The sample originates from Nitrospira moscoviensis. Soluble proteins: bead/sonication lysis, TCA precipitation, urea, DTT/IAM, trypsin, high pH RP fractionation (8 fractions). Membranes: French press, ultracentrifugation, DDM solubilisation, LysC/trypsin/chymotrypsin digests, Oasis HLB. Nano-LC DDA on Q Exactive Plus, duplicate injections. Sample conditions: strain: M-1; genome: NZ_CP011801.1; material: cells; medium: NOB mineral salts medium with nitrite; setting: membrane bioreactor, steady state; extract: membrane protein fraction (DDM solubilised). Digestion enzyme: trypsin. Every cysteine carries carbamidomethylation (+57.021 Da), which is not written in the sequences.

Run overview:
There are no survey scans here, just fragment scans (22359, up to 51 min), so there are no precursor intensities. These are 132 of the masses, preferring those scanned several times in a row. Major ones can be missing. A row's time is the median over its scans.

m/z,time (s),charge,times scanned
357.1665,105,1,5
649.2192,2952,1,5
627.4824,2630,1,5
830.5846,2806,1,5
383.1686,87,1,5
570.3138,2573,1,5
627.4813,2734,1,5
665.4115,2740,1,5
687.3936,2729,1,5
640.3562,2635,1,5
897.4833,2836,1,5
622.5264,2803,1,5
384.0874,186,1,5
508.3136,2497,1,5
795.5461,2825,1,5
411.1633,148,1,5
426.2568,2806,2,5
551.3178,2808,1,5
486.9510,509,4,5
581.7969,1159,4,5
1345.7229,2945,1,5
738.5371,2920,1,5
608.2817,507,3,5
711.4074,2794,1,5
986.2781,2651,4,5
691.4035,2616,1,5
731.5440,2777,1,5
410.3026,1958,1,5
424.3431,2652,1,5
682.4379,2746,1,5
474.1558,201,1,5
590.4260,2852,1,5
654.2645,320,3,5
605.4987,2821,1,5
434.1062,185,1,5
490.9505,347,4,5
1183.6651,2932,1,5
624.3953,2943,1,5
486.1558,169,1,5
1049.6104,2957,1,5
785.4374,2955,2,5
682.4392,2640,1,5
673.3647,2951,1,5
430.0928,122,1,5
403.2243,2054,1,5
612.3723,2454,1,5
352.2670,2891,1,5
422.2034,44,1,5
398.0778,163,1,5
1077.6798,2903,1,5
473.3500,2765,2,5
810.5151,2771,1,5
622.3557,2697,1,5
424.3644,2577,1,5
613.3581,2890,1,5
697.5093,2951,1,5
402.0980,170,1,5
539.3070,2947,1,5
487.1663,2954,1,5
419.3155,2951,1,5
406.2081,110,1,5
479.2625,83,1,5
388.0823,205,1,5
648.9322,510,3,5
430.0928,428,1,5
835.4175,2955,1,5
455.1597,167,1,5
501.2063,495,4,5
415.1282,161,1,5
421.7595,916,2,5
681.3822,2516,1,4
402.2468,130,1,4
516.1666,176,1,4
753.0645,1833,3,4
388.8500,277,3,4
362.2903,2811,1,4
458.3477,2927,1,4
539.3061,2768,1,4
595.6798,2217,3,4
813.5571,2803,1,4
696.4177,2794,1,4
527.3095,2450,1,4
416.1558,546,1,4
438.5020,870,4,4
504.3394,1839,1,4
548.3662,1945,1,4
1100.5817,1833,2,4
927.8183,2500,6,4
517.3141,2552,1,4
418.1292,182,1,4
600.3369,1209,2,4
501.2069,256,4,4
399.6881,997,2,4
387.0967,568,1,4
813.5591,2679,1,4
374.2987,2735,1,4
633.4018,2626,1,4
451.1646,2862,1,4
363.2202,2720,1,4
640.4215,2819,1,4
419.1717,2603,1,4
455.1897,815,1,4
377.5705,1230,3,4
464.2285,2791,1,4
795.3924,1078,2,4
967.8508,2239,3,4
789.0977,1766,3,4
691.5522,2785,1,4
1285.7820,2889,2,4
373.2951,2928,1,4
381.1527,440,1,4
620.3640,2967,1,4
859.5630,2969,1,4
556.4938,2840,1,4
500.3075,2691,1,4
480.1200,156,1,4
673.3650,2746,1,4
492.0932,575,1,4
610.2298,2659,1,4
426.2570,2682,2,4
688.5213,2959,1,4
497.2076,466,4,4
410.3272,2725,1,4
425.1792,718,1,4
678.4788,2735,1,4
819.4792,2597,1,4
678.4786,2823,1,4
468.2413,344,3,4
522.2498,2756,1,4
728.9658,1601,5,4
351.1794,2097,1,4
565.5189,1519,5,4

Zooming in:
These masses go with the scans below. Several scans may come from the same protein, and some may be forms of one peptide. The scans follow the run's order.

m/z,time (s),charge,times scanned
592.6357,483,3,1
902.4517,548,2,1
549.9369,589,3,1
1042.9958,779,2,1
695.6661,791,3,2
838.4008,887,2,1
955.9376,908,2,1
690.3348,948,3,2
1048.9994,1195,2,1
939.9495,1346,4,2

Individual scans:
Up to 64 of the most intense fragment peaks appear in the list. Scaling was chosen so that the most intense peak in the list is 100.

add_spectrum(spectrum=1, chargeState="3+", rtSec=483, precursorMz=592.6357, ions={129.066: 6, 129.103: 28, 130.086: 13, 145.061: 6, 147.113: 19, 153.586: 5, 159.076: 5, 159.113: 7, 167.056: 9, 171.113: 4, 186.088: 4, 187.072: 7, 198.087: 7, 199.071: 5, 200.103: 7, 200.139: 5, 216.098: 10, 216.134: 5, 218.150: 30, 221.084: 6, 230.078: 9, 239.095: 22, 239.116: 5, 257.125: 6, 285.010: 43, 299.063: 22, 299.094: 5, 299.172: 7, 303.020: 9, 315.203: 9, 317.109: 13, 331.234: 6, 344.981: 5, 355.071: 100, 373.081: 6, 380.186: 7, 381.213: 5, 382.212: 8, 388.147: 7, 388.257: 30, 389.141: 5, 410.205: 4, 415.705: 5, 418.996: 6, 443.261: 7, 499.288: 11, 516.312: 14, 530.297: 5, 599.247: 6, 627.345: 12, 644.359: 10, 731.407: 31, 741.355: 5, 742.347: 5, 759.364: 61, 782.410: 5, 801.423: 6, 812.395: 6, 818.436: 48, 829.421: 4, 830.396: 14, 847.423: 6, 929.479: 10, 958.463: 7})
Plausible peptides:
- KSVQSGGDAQSSQQGLAK [high]
Source protein: Peptidoglycan-associated protein (pal, A0A0K2GHI3)
Annotation:
129.103  y1-H2O
130.086  y1-NH3
145.061  internal SG
147.113  y1
159.076  internal DA-CO
171.113  internal GL
186.088  internal QG
187.072  internal DA
198.087  internal QS-H2O
200.103  internal AQ
200.139  y2-H2O
216.098  internal QS
216.134  b2
218.150  y2
230.078  internal GGD
257.125  internal QQ
299.172  internal QGL
315.203  b3
317.109  internal SGGD
331.234  y3
380.186  b8^2+
388.257  y4
415.705  b9^2+
443.261  b4
499.288  y5-NH3
516.312  y5
530.297  b5
627.345  y6-NH3
731.407  y7
741.355  b8-H2O
742.347  b8-NH3
759.364  b8
812.395  b9-H2O
818.436  y8
830.396  b9
929.479  y9-NH3
958.463  b10

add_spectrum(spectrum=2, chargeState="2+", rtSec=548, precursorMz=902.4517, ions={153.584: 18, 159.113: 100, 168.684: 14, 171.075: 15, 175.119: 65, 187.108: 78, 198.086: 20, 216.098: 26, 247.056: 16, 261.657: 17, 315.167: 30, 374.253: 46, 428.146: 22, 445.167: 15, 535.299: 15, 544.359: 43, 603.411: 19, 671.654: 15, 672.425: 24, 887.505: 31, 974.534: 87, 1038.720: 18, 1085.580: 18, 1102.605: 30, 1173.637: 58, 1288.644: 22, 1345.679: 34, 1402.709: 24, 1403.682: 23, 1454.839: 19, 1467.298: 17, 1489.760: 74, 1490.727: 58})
Plausible peptides:
- SVQSGGDAQSSQQGLAKR [high]
Source protein: Peptidoglycan-associated protein (pal, A0A0K2GHI3)
Annotation:
159.113  a2
175.119  y1
187.108  b2
198.086  internal QS-H2O
216.098  internal QS
315.167  b3
374.253  y3
544.359  y5
672.425  y6
887.505  y8
974.534  y9
1085.580  y10-NH3
1102.605  y10
1173.637  y11
1288.644  y12
1345.679  y13
1402.709  y14
1489.760  y15

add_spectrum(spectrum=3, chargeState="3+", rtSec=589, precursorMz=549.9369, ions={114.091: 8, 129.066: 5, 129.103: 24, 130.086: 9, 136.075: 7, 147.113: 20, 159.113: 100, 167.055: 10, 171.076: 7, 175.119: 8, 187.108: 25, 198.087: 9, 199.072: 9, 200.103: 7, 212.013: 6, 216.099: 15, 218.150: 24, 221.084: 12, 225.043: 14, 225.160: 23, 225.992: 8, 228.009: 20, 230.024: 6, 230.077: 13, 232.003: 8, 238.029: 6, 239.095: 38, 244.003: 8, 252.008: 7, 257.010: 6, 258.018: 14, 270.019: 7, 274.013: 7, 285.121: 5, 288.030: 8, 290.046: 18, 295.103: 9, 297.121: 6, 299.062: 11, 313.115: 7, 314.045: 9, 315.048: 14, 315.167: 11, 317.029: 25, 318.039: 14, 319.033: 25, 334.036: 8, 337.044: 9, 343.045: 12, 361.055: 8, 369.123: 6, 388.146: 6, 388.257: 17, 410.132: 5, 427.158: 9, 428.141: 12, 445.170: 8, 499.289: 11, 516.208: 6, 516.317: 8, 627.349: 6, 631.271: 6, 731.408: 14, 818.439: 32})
Compared with scan 1, the neutral mass is about 128.10 Da lighter. Recurring here: scan 1's y1, y2, y4, y5, y7 and y8. Shifted by that mass: that scan's b3 to 187.108 (b2 here), b4 to 315.167 (b3 here), b8 to 631.271 (b7 here).
Plausible peptides:
- SVQSGGDAQSSQQGLAK [high]
Source protein: Peptidoglycan-associated protein (pal, A0A0K2GHI3)
Annotation:
129.103  y1-H2O
130.086  y1-NH3
147.113  y1
159.113  a2
187.108  b2
218.150  y2
230.077  internal GGD
315.167  b3
388.257  y4
499.289  y5-NH3
516.317  y5
627.349  y6-NH3
631.271  b7
731.408  y7
818.439  y8

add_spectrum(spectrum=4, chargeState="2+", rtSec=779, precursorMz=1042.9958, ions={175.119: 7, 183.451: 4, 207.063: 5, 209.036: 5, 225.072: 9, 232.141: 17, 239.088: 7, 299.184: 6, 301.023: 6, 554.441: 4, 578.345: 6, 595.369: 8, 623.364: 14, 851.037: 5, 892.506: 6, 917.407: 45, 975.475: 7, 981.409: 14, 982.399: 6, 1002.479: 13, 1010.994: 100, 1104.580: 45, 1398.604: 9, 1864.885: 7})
Plausible peptides:
- RAAPGAVPTAPDGM[+15.9949]NASGSEGR [fairly high]
Source protein: Peptidoglycan-associated protein (pal, A0A0K2GHI3)
Annotation:
175.119  y1
232.141  y2
299.184  b3
595.369  a7
623.364  b7
892.506  b10
917.407  y10-CH4SO
981.409  y10
1010.994  precursor-CH4SO^2+
1104.580  b12
1864.885  y21-CH4SO

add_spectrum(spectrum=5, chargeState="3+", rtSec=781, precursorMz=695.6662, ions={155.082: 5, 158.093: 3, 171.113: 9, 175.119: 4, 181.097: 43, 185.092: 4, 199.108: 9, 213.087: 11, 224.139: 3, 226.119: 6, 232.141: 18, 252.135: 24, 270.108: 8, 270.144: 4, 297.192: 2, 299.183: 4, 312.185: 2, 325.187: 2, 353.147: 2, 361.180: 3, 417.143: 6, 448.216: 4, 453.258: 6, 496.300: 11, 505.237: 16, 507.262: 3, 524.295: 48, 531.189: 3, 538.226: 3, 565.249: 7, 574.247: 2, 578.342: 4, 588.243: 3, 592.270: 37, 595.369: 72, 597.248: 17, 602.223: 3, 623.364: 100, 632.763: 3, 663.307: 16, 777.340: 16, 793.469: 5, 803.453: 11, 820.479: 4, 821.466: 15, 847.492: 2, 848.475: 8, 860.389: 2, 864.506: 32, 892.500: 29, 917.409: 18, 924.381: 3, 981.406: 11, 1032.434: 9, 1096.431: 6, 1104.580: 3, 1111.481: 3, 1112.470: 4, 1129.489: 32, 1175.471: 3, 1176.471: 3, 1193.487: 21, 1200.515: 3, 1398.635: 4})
The same neutral mass as scan 4, in a different charge state and at about the same time. The peaks in common include scan 4's b3, b7, b10, b12, y1, y2 and y10.
Plausible peptides:
- RAAPGAVPTAPDGM[+15.9949]NASGSEGR [high]
Source protein: Peptidoglycan-associated protein (pal, A0A0K2GHI3)
Annotation:
155.082  internal PG
158.093  y1-NH3
171.113  internal AV
175.119  y1
181.097  y3^2+
185.092  internal PD-CO
199.108  internal PT
213.087  internal PD
226.119  internal APG
232.141  y2
252.135  internal PTA-H2O
270.108  internal PDG
270.144  internal PTA
299.183  b3
312.185  b7^2+
325.187  internal PGAV
361.180  y3
417.143  internal PDGM[+15.9949]
448.216  y4
453.258  b5
496.300  a6
505.237  y5
524.295  b6
531.189  internal PDGM[+15.9949]N
565.249  y12-CH4SO^2+
588.243  y12-H2O^2+
592.270  y6
595.369  a7
597.248  y12^2+
602.223  internal PDGM[+15.9949]NA
623.364  b7
632.763  y13^2+
663.307  y7
793.469  a9
803.453  b9-H2O
821.466  b9
860.389  y9-CH4SO
864.506  a10
892.500  b10
917.409  y10-CH4SO
924.381  y9
981.406  y10
1032.434  y11-CH4SO
1096.431  y11
1104.580  b12
1129.489  y12-CH4SO
1175.471  y12-H2O
1176.471  y12-NH3
1193.487  y12
1398.635  y15-CH4SO

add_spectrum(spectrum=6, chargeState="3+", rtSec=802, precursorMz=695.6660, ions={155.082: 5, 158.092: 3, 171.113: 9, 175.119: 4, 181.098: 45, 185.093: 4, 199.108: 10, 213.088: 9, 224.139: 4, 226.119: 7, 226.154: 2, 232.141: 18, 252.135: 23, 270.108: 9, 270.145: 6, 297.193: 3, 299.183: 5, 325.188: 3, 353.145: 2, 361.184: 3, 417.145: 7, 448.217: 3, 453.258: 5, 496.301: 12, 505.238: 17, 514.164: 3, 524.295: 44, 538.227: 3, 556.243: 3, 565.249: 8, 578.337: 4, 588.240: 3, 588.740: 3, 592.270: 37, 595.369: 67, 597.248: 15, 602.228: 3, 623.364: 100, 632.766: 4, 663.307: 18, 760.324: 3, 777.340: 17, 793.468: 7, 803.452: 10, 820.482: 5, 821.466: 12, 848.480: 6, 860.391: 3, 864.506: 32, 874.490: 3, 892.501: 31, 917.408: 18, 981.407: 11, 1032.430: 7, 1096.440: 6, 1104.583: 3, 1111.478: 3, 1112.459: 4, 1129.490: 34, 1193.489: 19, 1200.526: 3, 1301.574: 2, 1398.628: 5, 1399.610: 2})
Same precursor as scan 5 and at about the same time. The peaks in common include that scan's y5, y6, y7, y10, y11, y12, y12^2+ and y13^2+.
Plausible peptides:
- RAAPGAVPTAPDGM[+15.9949]NASGSEGR [high]
Source protein: Peptidoglycan-associated protein (pal, A0A0K2GHI3)
Annotation:
155.082  internal PG
158.092  y1-NH3
171.113  internal AV
175.119  y1
181.098  y3^2+
185.093  internal PD-CO
199.108  internal PT
213.088  internal PD
226.119  internal APG
232.141  y2
252.135  internal PTA-H2O
270.108  internal PDG
270.145  internal PTA
299.183  b3
325.188  internal PGAV
361.184  y3
417.145  internal PDGM[+15.9949]
448.217  y4
453.258  b5
496.301  a6
505.238  y5
524.295  b6
565.249  y12-CH4SO^2+
588.240  y12-H2O^2+
588.740  y12-NH3^2+
592.270  y6
595.369  a7
597.248  y12^2+
602.228  internal PDGM[+15.9949]NA
623.364  b7
632.766  y13^2+
663.307  y7
760.324  y8-NH3
793.468  a9
803.452  b9-H2O
821.466  b9
860.391  y9-CH4SO
864.506  a10
874.490  b10-H2O
892.501  b10
917.408  y10-CH4SO
981.407  y10
1032.430  y11-CH4SO
1096.440  y11
1104.583  b12
1129.490  y12-CH4SO
1193.489  y12
1200.526  y13-CH4SO
1301.574  y14-CH4SO
1398.628  y15-CH4SO

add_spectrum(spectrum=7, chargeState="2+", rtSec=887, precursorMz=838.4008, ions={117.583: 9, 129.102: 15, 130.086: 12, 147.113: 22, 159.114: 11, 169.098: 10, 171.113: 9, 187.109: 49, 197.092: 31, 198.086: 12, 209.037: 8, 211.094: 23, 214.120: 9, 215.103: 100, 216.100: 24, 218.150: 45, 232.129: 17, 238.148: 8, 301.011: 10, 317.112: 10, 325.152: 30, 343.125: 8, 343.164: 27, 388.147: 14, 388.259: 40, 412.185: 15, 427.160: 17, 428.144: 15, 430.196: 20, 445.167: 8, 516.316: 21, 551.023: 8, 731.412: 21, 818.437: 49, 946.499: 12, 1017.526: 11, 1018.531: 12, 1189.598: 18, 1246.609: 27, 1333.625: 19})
Compared with scan 3, this peptide measures about 28.00 Da heavier. Recurring here: that scan's y1, y2, y4, y5, y7 and y8. Moved by the same mass: that scan's b2 to 215.103, b3 to 343.164.
Plausible peptides:
- [+27.9949]-SVQSGGDAQSSQQGLAK [medium]
- S[+27.9949]VQSGGDAQSSQQGLAK [very low]
Source protein: Peptidoglycan-associated protein (pal, A0A0K2GHI3), if the peptide is right
Annotation (top candidate):
129.102  y1-H2O
130.086  y1-NH3
147.113  y1
171.113  internal GL
187.109  a2
197.092  b2-H2O
198.086  internal QS-H2O
215.103  b2
216.100  internal QS
218.150  y2
317.112  internal SGGD
325.152  b3-H2O
343.164  b3
388.259  y4
412.185  b4-H2O
430.196  b4
516.316  y5
731.412  y7
818.437  y8
946.499  y9
1017.526  y10
1018.531  y10 isotope
1189.598  y12
1246.609  y13
1333.625  y14

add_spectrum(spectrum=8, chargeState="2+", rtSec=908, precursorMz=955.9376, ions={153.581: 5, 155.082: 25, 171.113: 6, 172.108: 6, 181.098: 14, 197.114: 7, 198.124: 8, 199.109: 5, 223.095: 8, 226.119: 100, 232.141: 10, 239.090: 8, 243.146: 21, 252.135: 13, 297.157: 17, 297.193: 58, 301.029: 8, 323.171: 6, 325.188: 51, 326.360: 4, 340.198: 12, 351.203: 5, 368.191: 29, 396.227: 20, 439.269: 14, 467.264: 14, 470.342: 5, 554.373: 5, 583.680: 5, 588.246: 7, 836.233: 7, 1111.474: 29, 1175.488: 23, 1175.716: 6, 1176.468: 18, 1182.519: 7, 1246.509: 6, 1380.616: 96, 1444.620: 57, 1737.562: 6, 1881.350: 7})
Plausible peptides:
- AAPGAVPTAPD[-18.0106]GM[+15.9949]NASGSEGR [very low]
- AAPGAVPTAPDGM[+15.9949]NASGSE[-18.0106]GR [very low]
Source protein: Peptidoglycan-associated protein (pal, A0A0K2GHI3), if the peptide is right
Annotation (top candidate):
226.119  internal APG
232.141  y2
297.157  b4
325.188  internal PGAV
340.198  a5
368.191  b5
439.269  a6
467.264  b6
588.246  y12^2+
1111.474  y12-CH4SO
1175.488  y12
1182.519  y13-CH4SO
1246.509  y13
1380.616  y15-CH4SO
1444.620  y15

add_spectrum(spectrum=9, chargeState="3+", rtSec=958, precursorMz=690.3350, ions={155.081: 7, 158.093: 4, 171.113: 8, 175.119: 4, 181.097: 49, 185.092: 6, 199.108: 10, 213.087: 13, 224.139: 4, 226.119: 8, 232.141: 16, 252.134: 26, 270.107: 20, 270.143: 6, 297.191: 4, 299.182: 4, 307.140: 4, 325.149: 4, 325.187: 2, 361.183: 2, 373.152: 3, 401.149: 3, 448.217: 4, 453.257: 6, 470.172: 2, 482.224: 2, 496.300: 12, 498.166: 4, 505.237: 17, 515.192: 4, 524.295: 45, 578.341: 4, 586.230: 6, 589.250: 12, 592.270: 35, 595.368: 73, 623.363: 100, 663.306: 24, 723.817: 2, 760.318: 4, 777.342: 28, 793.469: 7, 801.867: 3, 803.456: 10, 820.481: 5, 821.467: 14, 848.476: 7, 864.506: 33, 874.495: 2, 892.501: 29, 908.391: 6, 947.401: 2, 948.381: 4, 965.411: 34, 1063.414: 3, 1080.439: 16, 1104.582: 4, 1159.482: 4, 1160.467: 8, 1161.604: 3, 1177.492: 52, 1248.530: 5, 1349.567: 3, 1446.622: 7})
Against scan 6, this peptide measures about 15.99 Da lighter. Recurring here: scan 6's y1, y2, y3, y3^2+, y4, y5, y6 and y7. Shifted by that mass, divided by the ion's charge: that scan's y10 to 965.411, y11 to 1080.439, y12 to 1177.492, y12^2+ to 589.250.
Plausible peptides:
- RAAPGAVPTAPDGMNASGSEGR [high]
Source protein: Peptidoglycan-associated protein (pal, A0A0K2GHI3)
Annotation:
155.081  internal PG
158.093  y1-NH3
171.113  internal AV
175.119  y1
181.097  y3^2+
185.092  internal PD-CO
199.108  internal PT
213.087  internal PD
226.119  internal APG
232.141  y2
252.134  internal PTA-H2O
270.107  internal PDG
270.143  internal PTA
299.182  b3
325.187  internal PGAV
361.183  y3
401.149  internal PDGM
448.217  y4
453.257  b5
482.224  internal PTAPD
496.300  a6
505.237  y5
515.192  internal PDGMN
524.295  b6
586.230  internal PDGMNA
589.250  y12^2+
592.270  y6
595.368  a7
623.363  b7
663.306  y7
723.817  y15^2+
760.318  y8-NH3
777.342  y8
793.469  a9
803.456  b9-H2O
821.467  b9
864.506  a10
874.495  b10-H2O
892.501  b10
908.391  y9
947.401  y10-H2O
948.381  y10-NH3
965.411  y10
1063.414  y11-NH3
1080.439  y11
1104.582  b12
1159.482  y12-H2O
1160.467  y12-NH3
1161.604  b13
1177.492  y12
1248.530  y13
1349.567  y14
1446.622  y15

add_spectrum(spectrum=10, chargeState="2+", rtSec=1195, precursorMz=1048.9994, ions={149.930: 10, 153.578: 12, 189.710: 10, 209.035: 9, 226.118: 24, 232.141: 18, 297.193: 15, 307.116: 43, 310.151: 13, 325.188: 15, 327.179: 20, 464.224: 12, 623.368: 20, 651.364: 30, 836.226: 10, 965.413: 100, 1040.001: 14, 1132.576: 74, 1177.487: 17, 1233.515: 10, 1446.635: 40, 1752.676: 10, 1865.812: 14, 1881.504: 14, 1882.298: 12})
Plausible peptides:
- [+27.9949]-RAAPGAVPTAPDGMNASGSEGR [low]
Source protein: Peptidoglycan-associated protein (pal, A0A0K2GHI3), if the peptide is right
Annotation:
226.118  internal APG
232.141  y2
310.151  b3-NH3
325.188  internal PGAV
327.179  b3
464.224  b5-NH3
623.368  a7
651.364  b7
965.413  y10
1040.001  precursor-H2O^2+
1132.576  b12
1177.487  y12
1446.635  y15

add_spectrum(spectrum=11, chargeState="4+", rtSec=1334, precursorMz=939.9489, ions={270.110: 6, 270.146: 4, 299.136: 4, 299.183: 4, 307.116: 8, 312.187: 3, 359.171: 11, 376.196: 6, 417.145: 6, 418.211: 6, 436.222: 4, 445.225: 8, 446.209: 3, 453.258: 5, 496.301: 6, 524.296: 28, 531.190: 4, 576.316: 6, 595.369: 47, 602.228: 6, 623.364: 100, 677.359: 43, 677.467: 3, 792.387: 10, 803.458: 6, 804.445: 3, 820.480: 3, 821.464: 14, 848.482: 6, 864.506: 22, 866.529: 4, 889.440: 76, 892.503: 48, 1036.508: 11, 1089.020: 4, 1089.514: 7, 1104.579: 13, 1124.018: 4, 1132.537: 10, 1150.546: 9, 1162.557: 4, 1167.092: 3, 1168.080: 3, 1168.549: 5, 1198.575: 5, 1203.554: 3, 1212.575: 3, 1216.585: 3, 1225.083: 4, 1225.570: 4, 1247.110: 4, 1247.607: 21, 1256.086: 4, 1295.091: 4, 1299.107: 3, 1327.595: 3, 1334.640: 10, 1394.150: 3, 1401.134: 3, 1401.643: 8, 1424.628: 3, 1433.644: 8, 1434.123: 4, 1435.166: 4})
Compared with scan 4, the neutral mass is about 1671.79 Da heavier. The peaks in common include scan 4's b3, b7, b10 and b12.
Plausible peptides:
- RAAPGAVPTAPDGM[+15.9949]NASGSEGREAGVSPNFPDTSLSNR [high]
Source protein: Peptidoglycan-associated protein (pal, A0A0K2GHI3)
Annotation:
270.110  internal PDG
270.146  internal PTA
299.136  internal SPN
299.183  b3
312.187  b7^2+
359.171  y3-NH3
376.196  y3
417.145  internal PDGM[+15.9949]
445.225  y8^2+
453.258  b5
496.301  a6
524.296  b6
531.190  internal PDGM[+15.9949]N
576.316  y5
595.369  a7
602.228  internal PDGM[+15.9949]NA
623.364  b7
677.359  y6
792.387  y7
803.458  b9-H2O
804.445  b9-NH3
821.464  b9
864.506  a10
889.440  y8
892.503  b10
1036.508  y9
1089.020  y21^2+
1089.514  b23-H2O^2+
1104.579  b12
1124.018  y22-NH3^2+
1132.537  y22^2+
1150.546  y10
1203.554  b26-NH3^2+
1225.083  y24^2+
1247.607  y11
1334.640  y12
1424.628  y28-NH3^2+

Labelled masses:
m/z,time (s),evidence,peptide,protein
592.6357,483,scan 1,KSVQSGGDAQSSQQGLAK,pal
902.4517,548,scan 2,SVQSGGDAQSSQQGLAKR,pal
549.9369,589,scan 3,SVQSGGDAQSSQQGLAK,pal
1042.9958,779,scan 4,RAAPGAVPTAPDGM[+15.9949]NASGSEGR,pal
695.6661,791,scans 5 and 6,RAAPGAVPTAPDGM[+15.9949]NASGSEGR,pal
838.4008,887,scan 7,[+27.9949]-SVQSGGDAQSSQQGLAK (uncertain),"pal, if the peptide is right"
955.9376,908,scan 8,AAPGAVPTAPD[-18.0106]GM[+15.9949]NASGSEGR (only a guess),"pal, if the peptide is right"
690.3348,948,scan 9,RAAPGAVPTAPDGMNASGSEGR,pal
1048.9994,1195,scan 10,[+27.9949]-RAAPGAVPTAPDGMNASGSEGR (only a guess),"pal, if the peptide is right"
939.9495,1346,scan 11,RAAPGAVPTAPDGM[+15.9949]NASGSEGREAGVSPNFPDTSLSNR,pal

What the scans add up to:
- Scans 1, 2, 3, 4, 5, 6, 9 and 11: 5 peptides of Peptidoglycan-associated protein (pal, A0A0K2GHI3). These scans cover residues 27-82 of its 246 residues. Scans 7, 8 and 10 may belong here too.